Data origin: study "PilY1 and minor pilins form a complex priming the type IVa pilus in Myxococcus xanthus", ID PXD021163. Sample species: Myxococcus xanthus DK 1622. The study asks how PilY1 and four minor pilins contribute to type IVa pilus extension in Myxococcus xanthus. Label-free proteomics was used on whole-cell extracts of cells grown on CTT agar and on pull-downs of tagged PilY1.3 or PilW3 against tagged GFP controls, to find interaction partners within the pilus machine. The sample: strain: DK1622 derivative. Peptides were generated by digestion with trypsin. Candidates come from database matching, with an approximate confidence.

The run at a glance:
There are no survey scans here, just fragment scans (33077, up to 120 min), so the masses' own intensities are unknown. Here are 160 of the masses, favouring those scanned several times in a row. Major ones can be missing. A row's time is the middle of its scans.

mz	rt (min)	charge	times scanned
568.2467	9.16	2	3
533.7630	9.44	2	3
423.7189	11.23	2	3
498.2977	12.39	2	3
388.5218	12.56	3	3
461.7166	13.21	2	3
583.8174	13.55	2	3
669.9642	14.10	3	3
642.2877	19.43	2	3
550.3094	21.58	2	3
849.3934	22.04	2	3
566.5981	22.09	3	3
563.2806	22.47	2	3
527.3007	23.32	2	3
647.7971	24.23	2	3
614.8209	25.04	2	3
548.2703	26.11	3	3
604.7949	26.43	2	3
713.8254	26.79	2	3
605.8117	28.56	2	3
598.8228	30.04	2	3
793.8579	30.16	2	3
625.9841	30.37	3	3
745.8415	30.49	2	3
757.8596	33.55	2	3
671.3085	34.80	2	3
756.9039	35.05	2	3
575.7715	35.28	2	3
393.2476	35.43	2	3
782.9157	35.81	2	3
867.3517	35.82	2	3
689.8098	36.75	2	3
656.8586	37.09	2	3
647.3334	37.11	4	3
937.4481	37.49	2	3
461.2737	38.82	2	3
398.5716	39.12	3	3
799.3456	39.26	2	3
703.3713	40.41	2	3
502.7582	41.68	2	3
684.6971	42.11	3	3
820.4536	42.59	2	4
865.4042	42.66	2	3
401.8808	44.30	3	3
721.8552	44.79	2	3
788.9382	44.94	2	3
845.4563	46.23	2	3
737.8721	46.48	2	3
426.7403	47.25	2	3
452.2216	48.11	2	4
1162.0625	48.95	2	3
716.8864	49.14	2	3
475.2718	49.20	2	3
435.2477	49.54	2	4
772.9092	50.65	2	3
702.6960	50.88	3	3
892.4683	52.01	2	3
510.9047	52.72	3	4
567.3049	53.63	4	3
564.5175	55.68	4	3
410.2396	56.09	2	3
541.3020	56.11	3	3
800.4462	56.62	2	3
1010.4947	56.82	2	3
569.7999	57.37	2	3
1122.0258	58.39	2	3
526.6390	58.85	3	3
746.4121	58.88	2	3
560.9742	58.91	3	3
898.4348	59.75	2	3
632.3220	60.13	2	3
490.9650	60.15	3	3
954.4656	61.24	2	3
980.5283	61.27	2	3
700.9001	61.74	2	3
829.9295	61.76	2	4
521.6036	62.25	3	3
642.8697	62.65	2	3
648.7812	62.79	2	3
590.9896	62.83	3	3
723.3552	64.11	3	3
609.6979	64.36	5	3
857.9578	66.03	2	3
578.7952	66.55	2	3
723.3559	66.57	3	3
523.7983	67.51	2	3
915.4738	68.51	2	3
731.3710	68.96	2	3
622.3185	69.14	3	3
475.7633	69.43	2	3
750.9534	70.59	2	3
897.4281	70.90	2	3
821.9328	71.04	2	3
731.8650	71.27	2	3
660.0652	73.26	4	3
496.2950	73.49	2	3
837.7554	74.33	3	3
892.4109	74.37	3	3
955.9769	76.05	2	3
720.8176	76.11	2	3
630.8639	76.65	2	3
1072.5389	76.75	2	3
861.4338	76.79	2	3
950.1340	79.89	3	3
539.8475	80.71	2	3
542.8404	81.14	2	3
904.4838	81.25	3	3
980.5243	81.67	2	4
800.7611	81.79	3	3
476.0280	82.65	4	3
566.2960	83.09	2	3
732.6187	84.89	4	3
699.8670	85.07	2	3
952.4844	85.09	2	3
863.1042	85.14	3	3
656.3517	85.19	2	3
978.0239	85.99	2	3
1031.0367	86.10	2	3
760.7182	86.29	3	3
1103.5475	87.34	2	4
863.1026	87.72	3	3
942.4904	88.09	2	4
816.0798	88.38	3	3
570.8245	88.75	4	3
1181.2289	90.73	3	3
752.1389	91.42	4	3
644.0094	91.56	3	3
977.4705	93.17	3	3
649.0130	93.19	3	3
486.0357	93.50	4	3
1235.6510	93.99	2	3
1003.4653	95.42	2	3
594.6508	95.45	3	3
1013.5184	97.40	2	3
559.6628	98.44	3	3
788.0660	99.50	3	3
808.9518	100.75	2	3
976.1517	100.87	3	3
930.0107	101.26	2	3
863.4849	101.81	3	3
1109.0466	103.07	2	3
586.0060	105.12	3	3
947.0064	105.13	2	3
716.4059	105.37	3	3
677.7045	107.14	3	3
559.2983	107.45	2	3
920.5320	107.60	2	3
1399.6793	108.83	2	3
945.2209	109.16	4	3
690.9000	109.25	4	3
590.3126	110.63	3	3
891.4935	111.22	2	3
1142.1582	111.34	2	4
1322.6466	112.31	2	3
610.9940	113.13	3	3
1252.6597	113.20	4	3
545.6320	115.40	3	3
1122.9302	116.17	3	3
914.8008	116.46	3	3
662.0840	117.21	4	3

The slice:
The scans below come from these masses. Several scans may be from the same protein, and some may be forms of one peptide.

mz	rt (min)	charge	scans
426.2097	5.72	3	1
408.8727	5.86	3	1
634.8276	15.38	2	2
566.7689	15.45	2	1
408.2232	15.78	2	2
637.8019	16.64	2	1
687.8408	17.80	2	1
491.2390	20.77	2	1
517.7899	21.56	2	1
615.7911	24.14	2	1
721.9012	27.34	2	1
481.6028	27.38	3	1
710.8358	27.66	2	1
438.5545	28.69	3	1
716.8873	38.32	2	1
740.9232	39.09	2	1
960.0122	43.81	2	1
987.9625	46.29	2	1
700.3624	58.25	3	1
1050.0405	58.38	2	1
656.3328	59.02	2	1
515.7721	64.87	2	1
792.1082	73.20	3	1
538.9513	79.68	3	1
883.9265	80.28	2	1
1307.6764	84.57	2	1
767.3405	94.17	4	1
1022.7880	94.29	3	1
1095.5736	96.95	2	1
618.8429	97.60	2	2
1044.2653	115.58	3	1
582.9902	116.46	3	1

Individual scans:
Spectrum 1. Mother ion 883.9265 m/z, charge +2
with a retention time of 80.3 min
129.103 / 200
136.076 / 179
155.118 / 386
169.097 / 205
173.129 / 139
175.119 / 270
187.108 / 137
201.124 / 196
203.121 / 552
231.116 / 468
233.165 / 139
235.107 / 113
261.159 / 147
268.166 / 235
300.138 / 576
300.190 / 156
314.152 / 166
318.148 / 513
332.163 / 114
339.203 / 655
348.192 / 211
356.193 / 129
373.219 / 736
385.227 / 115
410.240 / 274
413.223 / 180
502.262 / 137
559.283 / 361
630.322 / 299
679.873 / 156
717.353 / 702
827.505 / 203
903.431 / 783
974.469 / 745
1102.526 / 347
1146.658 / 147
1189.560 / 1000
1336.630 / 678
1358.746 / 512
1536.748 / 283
Peptide: VMSLFSQAWSAGEPTR - high
Protein: Oxidoreductase, zinc-binding dehydrogenase family (MXAN_2314, Q1D9Y9)
Assignments: y1 at 175.12, y3 at 373.22, y4 at 502.26, y5 at 559.28, y6 at 630.32, y7 at 717.35, y8 at 903.43, y9 at 974.47, y10 at 1102.53, y11 at 1189.56, y12 at 1336.63, y14 at 1536.75, b2 at 231.12, b3 at 318.15, y3-NH3 at 356.19, b3-H2O at 300.14, b4-H2O at 413.22, a2 at 203.12, internal SL-CO at 173.13, internal SL at 201.12, internal LF-CO at 233.17, internal FS at 235.11, internal LF at 261.16, internal MSL-H2O at 314.15, internal MSL at 332.16, internal SLF at 348.19

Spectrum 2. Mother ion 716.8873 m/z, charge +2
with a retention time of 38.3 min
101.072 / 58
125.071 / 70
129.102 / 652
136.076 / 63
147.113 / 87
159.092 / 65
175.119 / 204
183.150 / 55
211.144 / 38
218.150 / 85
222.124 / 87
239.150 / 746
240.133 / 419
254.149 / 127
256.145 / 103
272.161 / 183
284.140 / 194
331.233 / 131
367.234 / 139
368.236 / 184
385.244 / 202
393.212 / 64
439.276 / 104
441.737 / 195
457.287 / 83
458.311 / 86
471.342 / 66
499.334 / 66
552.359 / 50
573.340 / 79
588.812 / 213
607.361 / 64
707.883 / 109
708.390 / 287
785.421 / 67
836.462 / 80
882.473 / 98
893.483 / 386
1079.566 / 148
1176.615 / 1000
Peptide: QKPWGQTVAYVR - high
Protein: Glyoxylase family protein (MXAN_0386, Q1DFB5)
Assignments: y1 at 175.12, y5 at 607.36, y7 at 836.46, y8 at 893.48, y9 at 1079.57, y10 at 1176.62, y10++ at 588.81, b2-H2O at 239.15, b2-NH3 at 240.13, a1 at 101.07, precursor-H2O++ at 707.88, internal TVA-H2O at 254.15, internal PW-CO at 256.15, internal TVA at 272.16, internal PW at 284.14, imm Y at 136.08, imm W at 159.09
Likely interfering peptide: LPPKEEGEDAEAPPDDGIIR (3+), giving b2 at 211.14, y4 at 458.31, y5 at 573.34, y7 at 785.42, y8 at 882.47

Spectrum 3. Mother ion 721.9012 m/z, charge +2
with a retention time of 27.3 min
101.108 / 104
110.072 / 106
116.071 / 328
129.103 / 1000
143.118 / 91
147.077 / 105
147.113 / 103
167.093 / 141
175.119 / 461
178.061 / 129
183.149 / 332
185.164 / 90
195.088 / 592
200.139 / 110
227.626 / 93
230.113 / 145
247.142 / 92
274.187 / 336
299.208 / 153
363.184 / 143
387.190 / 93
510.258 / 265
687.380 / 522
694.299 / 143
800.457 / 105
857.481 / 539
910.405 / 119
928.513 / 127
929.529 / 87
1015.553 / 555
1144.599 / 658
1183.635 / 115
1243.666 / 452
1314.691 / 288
Peptide: KAVESAGIGVQEVR - high
Protein: Protein-export membrane protein SecF (secF, Q1D3B7)
Assignments: y1 at 175.12, y2 at 274.19, y6 at 687.38, y7 at 800.46, y8 at 857.48, y9 at 928.51, y10 at 1015.55, y11 at 1144.60, y12 at 1243.67, y13 at 1314.69, b2 at 200.14, b3 at 299.21, a1 at 101.11, internal AVES at 387.19

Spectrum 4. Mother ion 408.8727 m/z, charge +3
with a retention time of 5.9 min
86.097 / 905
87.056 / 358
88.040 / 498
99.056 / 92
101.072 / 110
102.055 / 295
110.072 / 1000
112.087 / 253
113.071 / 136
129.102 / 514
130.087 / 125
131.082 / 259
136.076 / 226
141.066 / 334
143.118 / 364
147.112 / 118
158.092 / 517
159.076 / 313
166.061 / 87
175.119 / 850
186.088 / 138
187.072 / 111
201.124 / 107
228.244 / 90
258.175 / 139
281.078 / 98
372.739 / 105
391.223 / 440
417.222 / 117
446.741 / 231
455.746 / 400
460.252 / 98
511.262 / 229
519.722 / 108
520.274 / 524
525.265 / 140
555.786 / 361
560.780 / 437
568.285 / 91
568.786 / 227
Peptide: NAEEHEALRR - high
Protein: Endolytic murein transglycosylase (agmT, Q1CXZ8)
Assignments: y1 at 175.12, y4++ at 258.18, y6++ at 391.22, y7++ at 455.75, y9++ at 555.79, b2 at 186.09, y7-H2O++ at 446.74, y8-H2O++ at 511.26, a1 at 87.06, a2 at 158.09, imm L/I at 86.10, imm E at 102.06, imm H at 110.07, imm R-NH3 at 112.09

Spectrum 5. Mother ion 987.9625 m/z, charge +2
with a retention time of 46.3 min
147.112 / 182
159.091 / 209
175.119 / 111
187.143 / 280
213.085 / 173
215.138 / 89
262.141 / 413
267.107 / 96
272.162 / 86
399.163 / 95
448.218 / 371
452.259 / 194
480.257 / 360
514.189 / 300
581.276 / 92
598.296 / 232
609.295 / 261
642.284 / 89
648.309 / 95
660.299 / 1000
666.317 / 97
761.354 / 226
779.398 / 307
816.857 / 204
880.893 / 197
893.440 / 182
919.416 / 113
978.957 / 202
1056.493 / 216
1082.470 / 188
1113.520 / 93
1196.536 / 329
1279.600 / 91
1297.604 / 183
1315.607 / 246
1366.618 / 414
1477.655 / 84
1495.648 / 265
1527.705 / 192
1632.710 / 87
Peptide: TLGAHEGINYGTTPDWDK - high
Protein: Oxidoreductase, zinc-binding dehydrogenase family (MXAN_2314, Q1D9Y9)
Assignments: y1 at 147.11, y2 at 262.14, y3 at 448.22, y5 at 660.30, y6 at 761.35, y8 at 919.42, y9 at 1082.47, y10 at 1196.54, y12 at 1366.62, y13 at 1495.65, y14 at 1632.71, y14++ at 816.86, y16++ at 880.89, b2 at 215.14, b3 at 272.16, b5 at 480.26, b6 at 609.30, b7 at 666.32, b8 at 779.40, b9 at 893.44, b10 at 1056.49, b11 at 1113.52, b13 at 1315.61, b15 at 1527.71, y5-H2O at 642.28, y13-H2O at 1477.66, b7-H2O at 648.31, b13-H2O at 1297.60, a2 at 187.14, a5 at 452.26, precursor-H2O++ at 978.96, internal PD at 213.09, internal HE at 267.11, internal PDW at 399.16, internal PDWD at 514.19, imm W at 159.09

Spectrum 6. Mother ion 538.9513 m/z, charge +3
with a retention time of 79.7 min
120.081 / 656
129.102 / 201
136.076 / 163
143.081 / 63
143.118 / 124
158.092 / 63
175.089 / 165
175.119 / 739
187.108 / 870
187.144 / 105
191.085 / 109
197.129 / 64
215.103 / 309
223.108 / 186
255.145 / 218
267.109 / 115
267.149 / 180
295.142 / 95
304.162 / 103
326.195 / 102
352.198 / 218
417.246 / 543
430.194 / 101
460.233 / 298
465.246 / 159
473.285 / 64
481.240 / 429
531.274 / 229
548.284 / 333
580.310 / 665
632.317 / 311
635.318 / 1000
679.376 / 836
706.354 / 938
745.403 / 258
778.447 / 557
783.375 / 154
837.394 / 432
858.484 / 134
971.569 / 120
Peptide: TLHEVVVMASMLER - high
Protein: Endolytic murein transglycosylase (agmT, Q1CXZ8)
Assignments: y1 at 175.12, y2 at 304.16, y3 at 417.25, y4 at 548.28, y5 at 635.32, y6 at 706.35, y7 at 837.39, b3 at 352.20, b4 at 481.24, b5 at 580.31, b6 at 679.38, b7 at 778.45, y1-NH3 at 158.09, b2-H2O at 197.13, a2 at 187.14, internal HE at 267.11, internal HEVV at 465.25

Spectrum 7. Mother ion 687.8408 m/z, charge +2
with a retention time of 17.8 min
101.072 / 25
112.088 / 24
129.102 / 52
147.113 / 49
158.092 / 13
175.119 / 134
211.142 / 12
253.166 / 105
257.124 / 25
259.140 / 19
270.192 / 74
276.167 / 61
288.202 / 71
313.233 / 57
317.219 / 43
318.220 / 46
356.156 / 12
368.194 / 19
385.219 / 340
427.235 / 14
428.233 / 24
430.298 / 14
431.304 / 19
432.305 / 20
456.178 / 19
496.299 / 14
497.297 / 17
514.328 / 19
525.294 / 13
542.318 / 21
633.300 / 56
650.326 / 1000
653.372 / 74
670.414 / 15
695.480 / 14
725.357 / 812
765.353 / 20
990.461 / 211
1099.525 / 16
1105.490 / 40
Peptide: LRDPQDPYNTR - high
Protein: Endolytic murein transglycosylase (agmT, Q1CXZ8)
Assignments: y1 at 175.12, y2 at 276.17, y5 at 650.33, y6 at 765.35, y8 at 990.46, y9 at 1105.49, b2 at 270.19, b3 at 385.22, b6 at 725.36, b9 at 1099.53, y1-NH3 at 158.09, y2-NH3 at 259.14, y5-NH3 at 633.30, b2-NH3 at 253.17, b3-NH3 at 368.19, imm Q at 101.07, imm R-NH3 at 112.09

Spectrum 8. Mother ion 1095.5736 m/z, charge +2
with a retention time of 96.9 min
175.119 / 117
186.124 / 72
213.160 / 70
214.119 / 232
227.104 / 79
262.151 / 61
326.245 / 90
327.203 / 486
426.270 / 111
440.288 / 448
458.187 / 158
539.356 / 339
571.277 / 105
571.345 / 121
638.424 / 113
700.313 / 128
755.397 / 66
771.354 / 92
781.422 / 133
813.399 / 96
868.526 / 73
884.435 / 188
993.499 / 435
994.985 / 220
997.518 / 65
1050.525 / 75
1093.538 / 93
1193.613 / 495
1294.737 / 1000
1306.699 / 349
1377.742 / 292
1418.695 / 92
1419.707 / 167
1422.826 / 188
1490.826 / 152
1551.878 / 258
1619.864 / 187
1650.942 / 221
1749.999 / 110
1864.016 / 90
Peptide: EDAAAIELALVTPDVATAYTR - fairly high
Protein: Glyoxylase family protein (MXAN_0386, Q1DFB5)
Assignments: y1 at 175.12, y7 at 781.42, y9 at 993.50, y11 at 1193.61, y12 at 1306.70, y13 at 1377.74, y14 at 1490.83, y15 at 1619.86, b5 at 458.19, b6 at 571.28, b7 at 700.31, b8 at 813.40, b9 at 884.44, b10 at 997.52
Likely interfering peptide: NVILVVEKPSELPLIAEVAR (2+), giving b2 at 214.12, b3 at 327.20, b4 at 440.29, b5 at 539.36, b6 at 638.42, y8 at 868.53, y12 at 1294.74, y13 at 1422.83, y14 at 1551.88, y15 at 1650.94

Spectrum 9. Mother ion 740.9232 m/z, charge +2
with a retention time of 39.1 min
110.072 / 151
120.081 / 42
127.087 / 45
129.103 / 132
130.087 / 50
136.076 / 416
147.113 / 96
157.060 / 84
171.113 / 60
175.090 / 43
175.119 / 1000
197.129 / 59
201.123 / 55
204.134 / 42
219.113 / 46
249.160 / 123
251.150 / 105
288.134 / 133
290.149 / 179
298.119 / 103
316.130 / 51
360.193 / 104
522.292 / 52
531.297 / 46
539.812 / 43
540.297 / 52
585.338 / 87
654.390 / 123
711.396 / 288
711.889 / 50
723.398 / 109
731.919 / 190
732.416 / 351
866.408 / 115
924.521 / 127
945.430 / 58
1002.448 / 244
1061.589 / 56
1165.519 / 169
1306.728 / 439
Peptide: AFALHTVRPVVDR - high
Protein: Oxidoreductase, zinc-binding dehydrogenase family (MXAN_2314, Q1D9Y9)
Assignments: y1 at 175.12, y5 at 585.34, y9++ at 539.81, b2 at 219.11, b3 at 290.15, b5 at 540.30, b12 at 1306.73, y8-NH3 at 924.52, y9-NH3 at 1061.59, y9-NH3++ at 531.30, b5-H2O at 522.29, precursor-H2O++ at 731.92, precursor-NH3++ at 732.42, internal PV at 197.13, internal TV at 201.12, internal LH at 251.15, imm H at 110.07, imm F at 120.08

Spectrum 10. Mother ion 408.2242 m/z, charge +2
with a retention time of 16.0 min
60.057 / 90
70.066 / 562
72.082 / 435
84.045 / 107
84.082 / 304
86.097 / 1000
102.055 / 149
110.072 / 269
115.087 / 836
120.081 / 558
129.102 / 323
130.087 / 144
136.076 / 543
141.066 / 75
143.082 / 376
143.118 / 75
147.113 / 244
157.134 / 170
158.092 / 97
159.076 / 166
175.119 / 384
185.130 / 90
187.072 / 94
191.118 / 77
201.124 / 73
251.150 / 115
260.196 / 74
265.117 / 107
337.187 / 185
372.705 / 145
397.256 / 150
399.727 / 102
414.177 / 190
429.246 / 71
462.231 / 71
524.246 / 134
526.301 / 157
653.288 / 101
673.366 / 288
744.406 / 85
Peptide: AAFEHLK - high
Protein: Oxidoreductase, zinc-binding dehydrogenase family (MXAN_2314, Q1D9Y9)
Assignments: y1 at 147.11, y2 at 260.20, y3 at 397.26, y4 at 526.30, y5 at 673.37, y5++ at 337.19, y6 at 744.41, y6++ at 372.71, b2 at 143.08, y1-H2O at 129.10, y1-NH3 at 130.09, a2 at 115.09, internal HL at 251.15, internal FEH at 414.18, imm E-H2O at 84.05, imm K-NH3 at 84.08, imm L/I at 86.10, imm E at 102.06, imm H at 110.07, imm F at 120.08

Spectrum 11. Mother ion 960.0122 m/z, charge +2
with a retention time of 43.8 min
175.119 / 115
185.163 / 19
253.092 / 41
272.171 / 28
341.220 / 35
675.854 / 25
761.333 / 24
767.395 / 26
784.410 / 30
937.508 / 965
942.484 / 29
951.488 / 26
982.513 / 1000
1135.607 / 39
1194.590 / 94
Peptide: LVQVERPDPTPGPMQVR - fairly high
Protein: Oxidoreductase, zinc-binding dehydrogenase family (MXAN_2314, Q1D9Y9)
Assignments: y1 at 175.12, y7 at 784.41, y9 at 982.51, y11 at 1194.59, y12++ at 675.85, b3 at 341.22, b8 at 937.51, b10 at 1135.61, a2 at 185.16, precursor-NH3++ at 951.49

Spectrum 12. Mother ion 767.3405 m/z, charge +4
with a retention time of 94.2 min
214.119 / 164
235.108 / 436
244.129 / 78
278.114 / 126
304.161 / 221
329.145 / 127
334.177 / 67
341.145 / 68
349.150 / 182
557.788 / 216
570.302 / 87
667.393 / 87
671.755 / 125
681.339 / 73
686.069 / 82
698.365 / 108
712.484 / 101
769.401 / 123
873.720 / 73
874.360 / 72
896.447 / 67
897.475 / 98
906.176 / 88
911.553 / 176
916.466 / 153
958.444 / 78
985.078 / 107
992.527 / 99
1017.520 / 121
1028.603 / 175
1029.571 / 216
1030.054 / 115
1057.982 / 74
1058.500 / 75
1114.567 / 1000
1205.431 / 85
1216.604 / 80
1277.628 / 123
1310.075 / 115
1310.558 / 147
Peptide: AYNVDMEEAEHSFEHYPTFAQFFTR - fairly high
Protein: Phosphatidylserine decarboxylase proenzyme (psd, Q1D614)
Assignments: y4 at 570.30, y5 at 698.37, y6 at 769.40, y7 at 916.47, y8 at 1017.52, y9 at 1114.57, y9++ at 557.79, y10 at 1277.63, y17++ at 1057.98, y21++ at 1310.08, y21+++ at 873.72, b2 at 235.11, b3 at 349.15, y5-NH3 at 681.34, internal NV at 214.12, internal YN at 278.11, internal NVD at 329.15

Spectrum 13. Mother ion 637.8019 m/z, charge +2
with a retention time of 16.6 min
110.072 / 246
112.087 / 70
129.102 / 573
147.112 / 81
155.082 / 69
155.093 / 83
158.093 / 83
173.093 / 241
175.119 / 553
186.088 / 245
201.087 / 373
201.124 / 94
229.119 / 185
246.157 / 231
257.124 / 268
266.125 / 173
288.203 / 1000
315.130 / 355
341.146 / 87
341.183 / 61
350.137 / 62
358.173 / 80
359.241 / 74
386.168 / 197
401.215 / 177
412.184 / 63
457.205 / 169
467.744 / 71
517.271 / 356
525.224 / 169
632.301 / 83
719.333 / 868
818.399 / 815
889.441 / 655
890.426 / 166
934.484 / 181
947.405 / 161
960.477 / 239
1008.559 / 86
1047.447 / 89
Peptide: AENAAVSDAAEAR - high
Protein: DNA 3'-5' helicase (MXAN_2617, Q1D937)
Assignments: y1 at 175.12, y2 at 246.16, y5 at 517.27, y6 at 632.30, y7 at 719.33, y8 at 818.40, y9 at 889.44, y10 at 960.48, b2 at 201.09, b3 at 315.13, b4 at 386.17, b5 at 457.21, y1-NH3 at 158.09, y3-NH3 at 358.17, a2 at 173.09, internal NA at 186.09, internal NAA at 257.12, imm R-NH3 at 112.09

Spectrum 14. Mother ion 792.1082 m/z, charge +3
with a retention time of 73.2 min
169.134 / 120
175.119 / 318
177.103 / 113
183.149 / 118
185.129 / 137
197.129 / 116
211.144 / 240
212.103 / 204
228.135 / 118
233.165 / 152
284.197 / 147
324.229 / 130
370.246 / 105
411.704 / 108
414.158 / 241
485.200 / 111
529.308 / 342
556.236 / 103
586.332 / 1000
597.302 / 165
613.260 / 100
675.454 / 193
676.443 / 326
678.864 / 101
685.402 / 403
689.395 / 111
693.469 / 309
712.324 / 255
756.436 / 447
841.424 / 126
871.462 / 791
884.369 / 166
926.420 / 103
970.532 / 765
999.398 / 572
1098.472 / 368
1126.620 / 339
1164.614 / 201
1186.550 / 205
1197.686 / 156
Peptide: QKLPLIPNSDAAGVVDAVGPGVTR - fairly high
Protein: Oxidoreductase, zinc-binding dehydrogenase family (MXAN_2314, Q1D9Y9)
Assignments: y1 at 175.12, y5 at 529.31, y6 at 586.33, y7 at 685.40, y8 at 756.44, y9 at 871.46, y10 at 970.53, y12 at 1126.62, y18++ at 841.42, b3 at 370.25, b6 at 693.47, b6-H2O at 675.45, b6-NH3 at 676.44, internal LP-CO at 183.15, internal LP at 211.14, internal PN at 212.10, internal AGV at 228.14, internal LPL at 324.23, internal PNSDA at 485.20, internal PNSDAA at 556.24

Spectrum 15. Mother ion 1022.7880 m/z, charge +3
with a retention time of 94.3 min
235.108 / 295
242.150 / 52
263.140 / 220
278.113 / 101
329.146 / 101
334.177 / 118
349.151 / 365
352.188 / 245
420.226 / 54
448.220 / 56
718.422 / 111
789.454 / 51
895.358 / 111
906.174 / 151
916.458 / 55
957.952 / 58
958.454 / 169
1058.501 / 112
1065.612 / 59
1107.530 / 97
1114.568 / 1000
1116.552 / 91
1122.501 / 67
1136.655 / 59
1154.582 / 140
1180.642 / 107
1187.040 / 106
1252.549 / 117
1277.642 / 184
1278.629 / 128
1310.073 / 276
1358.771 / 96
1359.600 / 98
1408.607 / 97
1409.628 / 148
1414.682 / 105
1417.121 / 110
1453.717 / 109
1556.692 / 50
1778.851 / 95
The same neutral mass as scan 12, at another charge and at about the same time. The peaks in common include that scan's b2, b3, y7, y9, y10 and y21++.
Peptide: AYNVDMEEAEHSFEHYPTFAQFFTR - fairly high
Protein: Phosphatidylserine decarboxylase proenzyme (psd, Q1D614)
Assignments: y7 at 916.46, y9 at 1114.57, y10 at 1277.64, y11 at 1414.68, y15++ at 957.95, y18++ at 1122.50, y19++ at 1187.04, y20++ at 1252.55, y21++ at 1310.07, y22++ at 1359.60, b2 at 235.11, b3 at 349.15, b4 at 448.22, b15++ at 895.36, a4 at 420.23, internal YN at 278.11, internal NVD at 329.15

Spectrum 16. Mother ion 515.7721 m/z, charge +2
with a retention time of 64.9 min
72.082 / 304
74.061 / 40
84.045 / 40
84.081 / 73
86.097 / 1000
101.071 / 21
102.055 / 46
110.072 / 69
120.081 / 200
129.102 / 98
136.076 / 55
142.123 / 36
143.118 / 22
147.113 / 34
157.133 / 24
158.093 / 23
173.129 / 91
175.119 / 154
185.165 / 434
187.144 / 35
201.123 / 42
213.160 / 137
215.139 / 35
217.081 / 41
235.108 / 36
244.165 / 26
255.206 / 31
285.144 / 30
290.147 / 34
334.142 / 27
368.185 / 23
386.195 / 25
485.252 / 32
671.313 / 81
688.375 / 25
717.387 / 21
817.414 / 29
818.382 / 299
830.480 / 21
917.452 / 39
Peptide: IVFGEFYR - high
Protein: Cytidine and deoxycytidylate deaminase zinc-binding domain protein (MXAN_4044, Q1D550)
Assignments: y1 at 175.12, y3 at 485.25, y5 at 671.31, y6 at 818.38, y7 at 917.45, b2 at 213.16, y1-NH3 at 158.09, a2 at 185.17, internal FGE at 334.14, imm V at 72.08, imm E-H2O at 84.05, imm L/I at 86.10, imm E at 102.06, imm F at 120.08, imm Y at 136.08

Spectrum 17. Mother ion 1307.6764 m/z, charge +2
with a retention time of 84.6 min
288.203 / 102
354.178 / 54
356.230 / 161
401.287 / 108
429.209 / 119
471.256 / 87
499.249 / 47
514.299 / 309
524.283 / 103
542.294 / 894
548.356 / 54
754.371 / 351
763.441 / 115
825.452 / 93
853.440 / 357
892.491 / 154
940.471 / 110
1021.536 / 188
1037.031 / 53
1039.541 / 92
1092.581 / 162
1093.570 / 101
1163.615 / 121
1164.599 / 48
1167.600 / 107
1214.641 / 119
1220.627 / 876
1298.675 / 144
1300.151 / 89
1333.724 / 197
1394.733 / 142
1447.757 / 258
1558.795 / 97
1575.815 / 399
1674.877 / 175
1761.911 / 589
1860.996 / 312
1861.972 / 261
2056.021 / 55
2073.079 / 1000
Peptide: ADKGGLPDVSVQNIGAAEENTFLLR - high
Protein: Protein-export membrane protein SecF (secF, Q1D3B7)
Assignments: y2 at 288.20, y3 at 401.29, y4 at 548.36, y6 at 763.44, y7 at 892.49, y8 at 1021.54, y9 at 1092.58, y10 at 1163.62, y11 at 1220.63, y12 at 1333.72, y13 at 1447.76, y14 at 1575.82, y15 at 1674.88, y16 at 1761.91, y17 at 1861.00, y19 at 2073.08, y19++ at 1037.03, y20++ at 1093.57, y23++ at 1214.64, b5 at 429.21, b6 at 542.29, b8 at 754.37, b9 at 853.44, b10 at 940.47, b11 at 1039.54, b12 at 1167.60, b14 at 1394.73, y14-NH3 at 1558.80, y19-NH3 at 2056.02, b4-H2O at 354.18, b6-H2O at 524.28, a6 at 514.30, a9 at 825.45, precursor-H2O++ at 1298.68, internal KGGL at 356.23

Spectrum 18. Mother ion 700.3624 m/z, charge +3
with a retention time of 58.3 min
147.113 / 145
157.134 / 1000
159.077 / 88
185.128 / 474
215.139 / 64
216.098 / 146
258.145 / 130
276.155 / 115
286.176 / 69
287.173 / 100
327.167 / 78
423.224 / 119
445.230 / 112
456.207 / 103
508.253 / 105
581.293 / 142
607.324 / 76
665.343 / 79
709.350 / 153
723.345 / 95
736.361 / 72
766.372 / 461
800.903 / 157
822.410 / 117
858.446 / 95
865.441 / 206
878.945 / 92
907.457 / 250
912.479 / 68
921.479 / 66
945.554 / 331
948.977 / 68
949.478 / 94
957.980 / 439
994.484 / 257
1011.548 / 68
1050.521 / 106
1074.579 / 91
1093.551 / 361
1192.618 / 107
Peptide: ALTGGVGVDHVVEVGGAGTFEK - high
Protein: Oxidoreductase, zinc-binding dehydrogenase family (MXAN_2314, Q1D9Y9)
Assignments: y1 at 147.11, y2 at 276.16, y3 at 423.22, y5 at 581.29, y7 at 709.35, y8 at 766.37, y9 at 865.44, y10 at 994.48, y11 at 1093.55, y12 at 1192.62, y13++ at 665.34, y16++ at 800.90, y18++ at 878.95, y20++ at 957.98, b2 at 185.13, b3 at 286.18, b10 at 907.46, y2-H2O at 258.15, y20-H2O++ at 948.98, b10-H2O++ at 445.23, a2 at 157.13, internal TG at 159.08, internal LT at 215.14, internal TGG at 216.10, y20-H2O++ M+1 at 949.48

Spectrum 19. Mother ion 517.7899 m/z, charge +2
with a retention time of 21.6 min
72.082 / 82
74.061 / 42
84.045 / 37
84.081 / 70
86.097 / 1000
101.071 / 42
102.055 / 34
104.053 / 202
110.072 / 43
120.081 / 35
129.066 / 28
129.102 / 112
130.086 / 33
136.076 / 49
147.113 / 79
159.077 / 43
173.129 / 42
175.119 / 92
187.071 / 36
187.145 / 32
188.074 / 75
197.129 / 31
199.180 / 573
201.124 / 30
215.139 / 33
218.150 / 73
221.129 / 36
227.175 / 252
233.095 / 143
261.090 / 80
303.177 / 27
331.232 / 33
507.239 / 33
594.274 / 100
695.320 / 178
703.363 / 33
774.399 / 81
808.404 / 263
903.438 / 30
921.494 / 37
Peptide: IIITSSSDAK - high
Protein: Oxidoreductase, zinc-binding dehydrogenase family (MXAN_2314, Q1D9Y9)
Assignments: y1 at 147.11, y2 at 218.15, y5 at 507.24, y6 at 594.27, y7 at 695.32, y8 at 808.40, y9 at 921.49, b2 at 227.18, y1-H2O at 129.10, y1-NH3 at 130.09, y2-NH3 at 201.12, a2 at 199.18, internal DA-CO at 159.08, internal DA at 187.07, internal IT-CO at 187.15, internal IT-H2O at 197.13, internal IT at 215.14, imm T at 74.06, imm K-NH3 at 84.08, imm L/I at 86.10
Likely interfering peptide: MEAGDAEALK (2+), giving b2 at 261.09, y3 at 331.23, y7 at 703.36, y8 at 774.40, y9 at 903.44

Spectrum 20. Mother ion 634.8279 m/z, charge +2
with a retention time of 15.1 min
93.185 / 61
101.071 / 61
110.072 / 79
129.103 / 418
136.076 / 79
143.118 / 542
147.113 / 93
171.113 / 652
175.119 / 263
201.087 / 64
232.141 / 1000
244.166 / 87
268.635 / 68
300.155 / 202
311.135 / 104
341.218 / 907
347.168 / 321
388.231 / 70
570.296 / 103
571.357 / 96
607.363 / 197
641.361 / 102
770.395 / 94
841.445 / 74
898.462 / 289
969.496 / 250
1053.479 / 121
Peptide: AVEAGAEATQPPK - high
Protein: Glyoxylase family protein (MXAN_0386, Q1DFB5)
Assignments: y1 at 147.11, y2 at 244.17, y3 at 341.22, y6 at 641.36, y8 at 841.45, y9 at 898.46, y10 at 969.50, b2 at 171.11, b3 at 300.16, y1-H2O at 129.10, a2 at 143.12, internal EA at 201.09, imm Q at 101.07

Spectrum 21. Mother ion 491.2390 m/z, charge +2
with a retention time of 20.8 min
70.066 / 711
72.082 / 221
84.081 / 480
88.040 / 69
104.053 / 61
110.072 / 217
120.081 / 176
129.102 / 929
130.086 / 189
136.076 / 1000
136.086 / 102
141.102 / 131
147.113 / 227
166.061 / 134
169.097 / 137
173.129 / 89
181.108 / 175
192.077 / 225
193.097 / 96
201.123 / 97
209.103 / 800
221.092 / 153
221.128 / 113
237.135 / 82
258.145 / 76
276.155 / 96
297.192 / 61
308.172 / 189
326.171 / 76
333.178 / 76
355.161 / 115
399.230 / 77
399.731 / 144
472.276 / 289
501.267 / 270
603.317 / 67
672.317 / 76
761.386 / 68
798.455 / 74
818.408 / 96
Peptide: YGSAMPVEK - high
Protein: Phosphatidylserine decarboxylase proenzyme (psd, Q1D614)
Assignments: y1 at 147.11, y2 at 276.16, y4 at 472.28, y5 at 603.32, y7 at 761.39, y8 at 818.41, b2 at 221.09, y1-H2O at 129.10, y1-NH3 at 130.09, y2-H2O at 258.15, a2 at 193.10, internal PVE at 326.17, imm P at 70.07, imm V at 72.08, imm K-NH3 at 84.08, imm M at 104.05, imm Y at 136.08

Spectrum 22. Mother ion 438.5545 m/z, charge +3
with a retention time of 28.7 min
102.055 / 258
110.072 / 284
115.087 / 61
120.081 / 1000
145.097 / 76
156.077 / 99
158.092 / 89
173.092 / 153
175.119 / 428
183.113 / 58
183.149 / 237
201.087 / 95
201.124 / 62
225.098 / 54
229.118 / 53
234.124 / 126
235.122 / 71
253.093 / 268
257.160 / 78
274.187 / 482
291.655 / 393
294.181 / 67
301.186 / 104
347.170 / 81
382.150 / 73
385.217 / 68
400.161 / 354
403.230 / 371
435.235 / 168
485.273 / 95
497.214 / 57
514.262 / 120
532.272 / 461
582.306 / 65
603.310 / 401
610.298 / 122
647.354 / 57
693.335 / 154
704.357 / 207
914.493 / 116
Peptide: FDHPITAEEVR - high
Protein: Protein-export membrane protein SecF (secF, Q1D3B7)
Assignments: y1 at 175.12, y2 at 274.19, y3 at 403.23, y4 at 532.27, y5 at 603.31, y6 at 704.36, y8 at 914.49, b3 at 400.16, b4 at 497.21, b5 at 610.30, y1-NH3 at 158.09, y2-NH3 at 257.16, y3-H2O at 385.22, y4-H2O at 514.26, b3-H2O at 382.15, b6-H2O at 693.34, b6-H2O++ at 347.17, a5 at 582.31, internal TA-CO at 145.10, internal TA at 173.09, internal AE at 201.09, internal EV-CO at 201.12, internal DH-CO at 225.10, internal EV at 229.12, internal DH at 253.09, imm E at 102.06, imm H at 110.07, imm F at 120.08

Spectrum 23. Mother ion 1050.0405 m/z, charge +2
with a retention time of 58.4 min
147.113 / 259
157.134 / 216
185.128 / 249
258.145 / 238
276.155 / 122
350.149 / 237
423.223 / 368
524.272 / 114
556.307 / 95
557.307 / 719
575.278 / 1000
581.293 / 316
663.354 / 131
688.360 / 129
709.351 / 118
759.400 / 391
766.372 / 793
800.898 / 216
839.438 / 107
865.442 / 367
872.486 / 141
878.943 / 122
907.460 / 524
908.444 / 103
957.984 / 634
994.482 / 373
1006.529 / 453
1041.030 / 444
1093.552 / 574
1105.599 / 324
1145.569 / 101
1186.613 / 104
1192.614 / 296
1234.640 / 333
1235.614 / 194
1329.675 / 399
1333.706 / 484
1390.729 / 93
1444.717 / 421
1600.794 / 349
The same neutral mass as scan 18, in a different charge state and at about the same time. Shared peaks include scan 18's y8, y9, y10, y11, y12, y16++, y18++ and y20++.
Peptide: ALTGGVGVDHVVEVGGAGTFEK - high
Protein: Oxidoreductase, zinc-binding dehydrogenase family (MXAN_2314, Q1D9Y9)
Assignments: y1 at 147.11, y2 at 276.16, y3 at 423.22, y4 at 524.27, y5 at 581.29, y7 at 709.35, y8 at 766.37, y9 at 865.44, y10 at 994.48, y11 at 1093.55, y12 at 1192.61, y13 at 1329.68, y14 at 1444.72, y16 at 1600.79, y16++ at 800.90, y18++ at 878.94, y20++ at 957.98, b2 at 185.13, b7 at 556.31, b10 at 907.46, b11 at 1006.53, b12 at 1105.60, b13 at 1234.64, b14 at 1333.71, b15 at 1390.73, y2-H2O at 258.15, a2 at 157.13, precursor-H2O++ at 1041.03

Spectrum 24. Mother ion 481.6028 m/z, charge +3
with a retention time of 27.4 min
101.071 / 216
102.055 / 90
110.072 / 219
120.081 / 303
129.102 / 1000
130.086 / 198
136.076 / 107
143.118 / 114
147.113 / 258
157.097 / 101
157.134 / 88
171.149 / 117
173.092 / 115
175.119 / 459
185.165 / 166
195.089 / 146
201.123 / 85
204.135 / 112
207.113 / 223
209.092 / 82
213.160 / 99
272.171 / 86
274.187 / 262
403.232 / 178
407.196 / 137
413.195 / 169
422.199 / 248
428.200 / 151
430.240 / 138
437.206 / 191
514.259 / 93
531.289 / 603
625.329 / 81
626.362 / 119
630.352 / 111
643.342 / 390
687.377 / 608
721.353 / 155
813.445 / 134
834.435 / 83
Same neutral mass as scan 3, at another charge and at about the same time. Recurring here: scan 3's y1, y2 and y6.
Peptide: KAVESAGIGVQEVR - high
Protein: Protein-export membrane protein SecF (secF, Q1D3B7)
Assignments: y1 at 175.12, y2 at 274.19, y3 at 403.23, y4 at 531.29, y5 at 630.35, y6 at 687.38, b7 at 643.34, b9 at 813.45, y4-NH3 at 514.26, b7-H2O at 625.33, imm Q at 101.07, imm E at 102.06

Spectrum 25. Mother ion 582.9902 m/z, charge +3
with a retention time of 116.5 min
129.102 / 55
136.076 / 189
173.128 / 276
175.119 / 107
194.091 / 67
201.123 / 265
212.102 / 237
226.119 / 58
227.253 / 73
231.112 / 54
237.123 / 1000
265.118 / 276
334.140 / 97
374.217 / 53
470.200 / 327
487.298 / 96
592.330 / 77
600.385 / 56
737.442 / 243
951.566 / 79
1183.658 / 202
Peptide: TYSLVTMTLHLLAGAR - high
Protein: DNA 3'-5' helicase (MXAN_2617, Q1D937)
Assignments: y1 at 175.12, y4 at 374.22, y5 at 487.30, y6 at 600.39, y7 at 737.44, y9 at 951.57, y11 at 1183.66, y11++ at 592.33, b2 at 265.12, b3-H2O at 334.14, a2 at 237.12, internal SL-CO at 173.13, internal SL at 201.12, imm Y at 136.08

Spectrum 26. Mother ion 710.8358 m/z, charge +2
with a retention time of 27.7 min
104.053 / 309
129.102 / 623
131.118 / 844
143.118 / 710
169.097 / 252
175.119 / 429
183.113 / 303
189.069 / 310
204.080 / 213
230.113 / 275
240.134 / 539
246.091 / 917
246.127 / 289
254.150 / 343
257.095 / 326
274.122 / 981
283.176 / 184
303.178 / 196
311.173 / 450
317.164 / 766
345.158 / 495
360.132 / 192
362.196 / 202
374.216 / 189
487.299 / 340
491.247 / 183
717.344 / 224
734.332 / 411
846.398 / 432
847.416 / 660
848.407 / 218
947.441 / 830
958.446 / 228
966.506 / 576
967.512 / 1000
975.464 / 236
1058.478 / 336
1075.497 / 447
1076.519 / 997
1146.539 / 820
Peptide: MGGVTQLNEESGAK - fairly high
Protein: Protein-export membrane protein SecF (secF, Q1D3B7)
Assignments: y5 at 491.25, y7 at 734.33, y8 at 847.42, y9 at 975.46, y10 at 1076.52, b2 at 189.07, b3 at 246.09, b4 at 345.16, y1-H2O at 129.10, y9-NH3 at 958.45, a4 at 317.16, imm M at 104.05
Likely interfering peptide: LC[Carbamidomethyl]AQTEDDIAGAR (2+), giving y1 at 175.12, b2 at 274.12, y3 at 303.18, y4 at 374.22, y5 at 487.30, y8 at 846.40, y9 at 947.44, y10 at 1075.50, y11 at 1146.54

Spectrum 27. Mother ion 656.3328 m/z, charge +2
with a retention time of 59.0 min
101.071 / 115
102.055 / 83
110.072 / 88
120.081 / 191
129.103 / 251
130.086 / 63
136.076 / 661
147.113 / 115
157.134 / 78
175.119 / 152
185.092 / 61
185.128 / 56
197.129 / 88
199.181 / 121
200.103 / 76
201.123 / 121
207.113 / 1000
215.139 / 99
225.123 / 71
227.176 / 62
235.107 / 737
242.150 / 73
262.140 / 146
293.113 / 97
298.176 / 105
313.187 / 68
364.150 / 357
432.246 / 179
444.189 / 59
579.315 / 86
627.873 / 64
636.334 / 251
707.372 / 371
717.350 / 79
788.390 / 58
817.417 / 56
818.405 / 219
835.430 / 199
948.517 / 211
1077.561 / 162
Peptide: AYEIQAGFGLDK - high
Protein: Oxidoreductase, zinc-binding dehydrogenase family (MXAN_2314, Q1D9Y9)
Assignments: y1 at 147.11, y2 at 262.14, y4 at 432.25, y5 at 579.32, y6 at 636.33, y7 at 707.37, y8 at 835.43, y9 at 948.52, y10 at 1077.56, b2 at 235.11, b3 at 364.15, y1-H2O at 129.10, y1-NH3 at 130.09, y8-H2O at 817.42, y8-NH3 at 818.41, a2 at 207.11, internal QA at 200.10, internal IQ at 242.15, internal YE at 293.11, internal IQA at 313.19, imm Q at 101.07, imm E at 102.06, imm F at 120.08, imm Y at 136.08

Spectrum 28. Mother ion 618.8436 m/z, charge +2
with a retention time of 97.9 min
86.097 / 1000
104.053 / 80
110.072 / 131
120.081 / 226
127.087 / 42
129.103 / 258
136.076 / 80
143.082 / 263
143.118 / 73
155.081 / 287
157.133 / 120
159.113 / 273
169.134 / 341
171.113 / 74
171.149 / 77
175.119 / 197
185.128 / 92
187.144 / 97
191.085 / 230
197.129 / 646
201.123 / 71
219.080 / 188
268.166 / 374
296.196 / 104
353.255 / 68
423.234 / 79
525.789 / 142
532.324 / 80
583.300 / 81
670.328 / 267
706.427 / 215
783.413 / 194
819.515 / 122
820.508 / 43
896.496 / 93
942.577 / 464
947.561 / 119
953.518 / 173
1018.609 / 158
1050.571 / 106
Peptide: SVPGLLSFFNR - fairly high
Protein: DNA 3'-5' helicase (MXAN_2617, Q1D937)
Assignments: y1 at 175.12, y4 at 583.30, y5 at 670.33, y6 at 783.41, y7 at 896.50, y8 at 953.52, y9 at 1050.57, y9++ at 525.79, a2 at 159.11, internal PGL at 268.17, imm L/I at 86.10, imm F at 120.08
Likely interfering peptide: SMAGALGLLFTR (2+), giving b2 at 219.08, y3 at 423.23, y6 at 706.43, y9 at 947.56, y10 at 1018.61

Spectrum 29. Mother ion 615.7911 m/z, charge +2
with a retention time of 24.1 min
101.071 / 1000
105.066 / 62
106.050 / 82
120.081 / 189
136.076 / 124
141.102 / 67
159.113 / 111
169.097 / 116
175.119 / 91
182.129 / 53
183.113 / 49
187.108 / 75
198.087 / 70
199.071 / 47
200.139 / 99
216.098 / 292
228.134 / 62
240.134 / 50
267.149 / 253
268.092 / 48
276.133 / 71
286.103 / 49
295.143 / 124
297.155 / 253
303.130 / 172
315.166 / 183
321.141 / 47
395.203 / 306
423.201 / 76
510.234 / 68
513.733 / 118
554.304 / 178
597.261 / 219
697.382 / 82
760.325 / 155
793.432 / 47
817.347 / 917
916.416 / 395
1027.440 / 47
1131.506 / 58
Peptide: VSQVGYSDYGR - high
Protein: Phosphatidylserine decarboxylase proenzyme (psd, Q1D614)
Assignments: y1 at 175.12, y3 at 395.20, y4 at 510.23, y5 at 597.26, y6 at 760.33, y7 at 817.35, y8 at 916.42, y10 at 1131.51, b2 at 187.11, b3 at 315.17, y9-NH3 at 1027.44, y9-H2O++ at 513.73, b2-H2O at 169.10, b3-H2O at 297.16, a2 at 159.11, internal SQ-H2O at 198.09, internal QV-CO at 200.14, internal SQ at 216.10, internal QV at 228.13, imm Q at 101.07, imm Y at 136.08

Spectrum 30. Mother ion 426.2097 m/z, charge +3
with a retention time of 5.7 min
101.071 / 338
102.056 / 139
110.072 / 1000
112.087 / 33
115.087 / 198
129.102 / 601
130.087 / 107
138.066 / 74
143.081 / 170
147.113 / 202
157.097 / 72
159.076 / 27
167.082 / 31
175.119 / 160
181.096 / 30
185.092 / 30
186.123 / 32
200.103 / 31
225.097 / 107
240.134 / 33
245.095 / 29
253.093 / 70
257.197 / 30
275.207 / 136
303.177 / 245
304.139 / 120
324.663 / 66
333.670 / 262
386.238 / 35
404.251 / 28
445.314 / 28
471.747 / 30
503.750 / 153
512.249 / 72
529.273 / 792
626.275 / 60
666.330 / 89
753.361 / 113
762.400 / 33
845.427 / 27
Peptide: AAQPM[Oxidation]DSDAVKK - high
Protein: Protein-export membrane protein SecF (secF, Q1D3B7)
Assignments: y1 at 147.11, y2 at 275.21, y4 at 445.31, y7 at 762.40, y9++ at 503.75, b2 at 143.08, y1-H2O at 129.10, y1-NH3 at 130.09, y2-H2O at 257.20, y9-CH4SO++ at 471.75, a2 at 115.09, imm Q at 101.07

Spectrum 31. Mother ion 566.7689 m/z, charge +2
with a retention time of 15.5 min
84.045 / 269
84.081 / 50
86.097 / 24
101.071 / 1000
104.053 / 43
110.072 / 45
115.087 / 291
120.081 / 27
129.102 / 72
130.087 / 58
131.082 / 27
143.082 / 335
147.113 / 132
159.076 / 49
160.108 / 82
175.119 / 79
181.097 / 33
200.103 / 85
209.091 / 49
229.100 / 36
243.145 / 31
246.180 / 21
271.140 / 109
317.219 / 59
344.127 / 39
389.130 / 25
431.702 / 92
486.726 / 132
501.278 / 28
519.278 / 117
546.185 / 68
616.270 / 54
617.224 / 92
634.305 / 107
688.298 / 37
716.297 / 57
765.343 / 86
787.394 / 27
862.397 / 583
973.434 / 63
Against scan 30, this peptide measures about 144.08 Da lighter. Shared peaks include that scan's b2 and y1. Moved by the same mass, divided by the ion's charge: that scan's y9++ to 431.70 (y8++ here).
Peptide: AAQPMDSDAVK - high
Protein: Protein-export membrane protein SecF (secF, Q1D3B7)
Assignments: y1 at 147.11, y2 at 246.18, y3 at 317.22, y5 at 519.28, y6 at 634.31, y7 at 765.34, y8 at 862.40, y8++ at 431.70, b2 at 143.08, b3 at 271.14, y1-H2O at 129.10, y1-NH3 at 130.09, y9-NH3 at 973.43, y9-H2O++ at 486.73, a2 at 115.09, a3 at 243.15, internal AQ at 200.10, internal PM at 229.10, internal PMD at 344.13, internal DSDA at 389.13, internal PMDSD at 546.19, internal PMDSDA at 617.22, imm Q-NH3 at 84.05, imm K-NH3 at 84.08, imm Q at 101.07, imm M at 104.05

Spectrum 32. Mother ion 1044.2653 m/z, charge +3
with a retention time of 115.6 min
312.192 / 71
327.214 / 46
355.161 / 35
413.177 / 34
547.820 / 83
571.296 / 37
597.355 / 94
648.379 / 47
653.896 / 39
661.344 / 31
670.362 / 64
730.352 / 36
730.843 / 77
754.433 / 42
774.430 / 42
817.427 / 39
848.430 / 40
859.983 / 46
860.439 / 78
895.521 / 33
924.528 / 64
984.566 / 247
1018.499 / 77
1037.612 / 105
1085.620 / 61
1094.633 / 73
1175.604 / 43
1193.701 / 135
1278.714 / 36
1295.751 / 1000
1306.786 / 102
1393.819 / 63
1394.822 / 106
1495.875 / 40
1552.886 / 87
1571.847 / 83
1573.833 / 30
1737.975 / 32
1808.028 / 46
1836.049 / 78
Peptide: AVRPGGTVSVIGVLSGGAGTVPLTPILMQNLR - high
Protein: Oxidoreductase, zinc-binding dehydrogenase family (MXAN_2314, Q1D9Y9)
Assignments: y5 at 661.34, y6 at 774.43, y8 at 984.57, y9 at 1085.62, y11 at 1295.75, y11++ at 648.38, y12 at 1394.82, y13 at 1495.88, y14 at 1552.89, y17 at 1737.98, b3 at 327.21, b10 at 924.53, b11 at 1037.61, b12 at 1094.63, b12++ at 547.82, b13 at 1193.70, b13++ at 597.36, b14 at 1306.79, b14++ at 653.90, b15 at 1393.82, b17++ at 754.43, b21 at 1836.05, y11-NH3 at 1278.71, b20-H2O++ at 859.98, internal PLT at 312.19

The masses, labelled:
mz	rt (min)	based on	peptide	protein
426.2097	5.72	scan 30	AAQPM[Oxidation]DSDAVKK	secF
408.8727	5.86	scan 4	NAEEHEALRR	agmT
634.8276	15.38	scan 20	AVEAGAEATQPPK	Glyoxylase family protein (Q1DFB5)
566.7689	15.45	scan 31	AAQPMDSDAVK	secF
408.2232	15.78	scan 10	AAFEHLK	Oxidoreductase, zinc-binding dehydrogenase family (Q1D9Y9)
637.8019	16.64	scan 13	AENAAVSDAAEAR	DNA 3'-5' helicase (Q1D937)
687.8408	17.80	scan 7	LRDPQDPYNTR	agmT
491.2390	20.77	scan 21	YGSAMPVEK	psd
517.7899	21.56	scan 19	IIITSSSDAK	Oxidoreductase, zinc-binding dehydrogenase family (Q1D9Y9)
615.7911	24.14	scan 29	VSQVGYSDYGR	psd
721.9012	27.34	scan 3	KAVESAGIGVQEVR	secF
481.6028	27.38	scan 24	KAVESAGIGVQEVR	secF
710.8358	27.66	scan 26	MGGVTQLNEESGAK	secF
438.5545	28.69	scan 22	FDHPITAEEVR	secF
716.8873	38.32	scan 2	QKPWGQTVAYVR	Glyoxylase family protein (Q1DFB5)
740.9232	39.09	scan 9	AFALHTVRPVVDR	Oxidoreductase, zinc-binding dehydrogenase family (Q1D9Y9)
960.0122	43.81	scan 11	LVQVERPDPTPGPMQVR	Oxidoreductase, zinc-binding dehydrogenase family (Q1D9Y9)
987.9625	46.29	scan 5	TLGAHEGINYGTTPDWDK	Oxidoreductase, zinc-binding dehydrogenase family (Q1D9Y9)
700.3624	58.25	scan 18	ALTGGVGVDHVVEVGGAGTFEK	Oxidoreductase, zinc-binding dehydrogenase family (Q1D9Y9)
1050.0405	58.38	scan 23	ALTGGVGVDHVVEVGGAGTFEK	Oxidoreductase, zinc-binding dehydrogenase family (Q1D9Y9)
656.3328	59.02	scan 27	AYEIQAGFGLDK	Oxidoreductase, zinc-binding dehydrogenase family (Q1D9Y9)
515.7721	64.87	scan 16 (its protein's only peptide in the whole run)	IVFGEFYR	Cytidine and deoxycytidylate deaminase zinc-binding domain protein (Q1D550) (rests on one peptide)
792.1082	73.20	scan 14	QKLPLIPNSDAAGVVDAVGPGVTR	Oxidoreductase, zinc-binding dehydrogenase family (Q1D9Y9)
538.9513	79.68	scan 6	TLHEVVVMASMLER	agmT
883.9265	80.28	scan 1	VMSLFSQAWSAGEPTR	Oxidoreductase, zinc-binding dehydrogenase family (Q1D9Y9)
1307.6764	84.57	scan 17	ADKGGLPDVSVQNIGAAEENTFLLR	secF
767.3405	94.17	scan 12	AYNVDMEEAEHSFEHYPTFAQFFTR	psd
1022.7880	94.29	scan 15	AYNVDMEEAEHSFEHYPTFAQFFTR	psd
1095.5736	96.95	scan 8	EDAAAIELALVTPDVATAYTR	Glyoxylase family protein (Q1DFB5)
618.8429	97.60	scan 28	SVPGLLSFFNR	DNA 3'-5' helicase (Q1D937)
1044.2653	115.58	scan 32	AVRPGGTVSVIGVLSGGAGTVPLTPILMQNLR	Oxidoreductase, zinc-binding dehydrogenase family (Q1D9Y9)
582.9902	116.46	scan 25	TYSLVTMTLHLLAGAR	DNA 3'-5' helicase (Q1D937)

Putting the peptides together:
- Scans 1, 5, 9, 10, 11, 14, 18, 19, 23, 27 and 32: 10 peptides of Oxidoreductase, zinc-binding dehydrogenase family (MXAN_2314, Q1D9Y9). These scans cover residues 3-31, 55-78, 85-100, 187-196, 202-219, 223-244, 248-279, 297-309 and 318-324 of its 337 residues.
- Scans 2, 8 and 20: 3 peptides of Glyoxylase family protein (MXAN_0386, Q1DFB5). These scans cover residues 69-114 of its 129 residues.
- Scans 3, 17, 22, 24, 26, 30 and 31: 6 peptides of Protein-export membrane protein SecF (secF, Q1D3B7). These scans cover residues 55-65, 68-106 and 133-157 of its 392 residues.
- Scans 4, 6 and 7: 3 peptides of Endolytic murein transglycosylase (agmT, Q1CXZ8). These scans cover residues 209-222, 270-280 and 325-334 of its 339 residues.
- Scans 12, 15, 21 and 29: 3 peptides of Phosphatidylserine decarboxylase proenzyme (psd, Q1D614). These scans cover residues 45-69, 93-103 and 228-236 of its 280 residues.
- Scans 13, 25 and 28: 3 peptides of DNA 3'-5' helicase (MXAN_2617, Q1D937). These scans cover residues 25-40, 208-220 and 472-482 of its 1220 residues.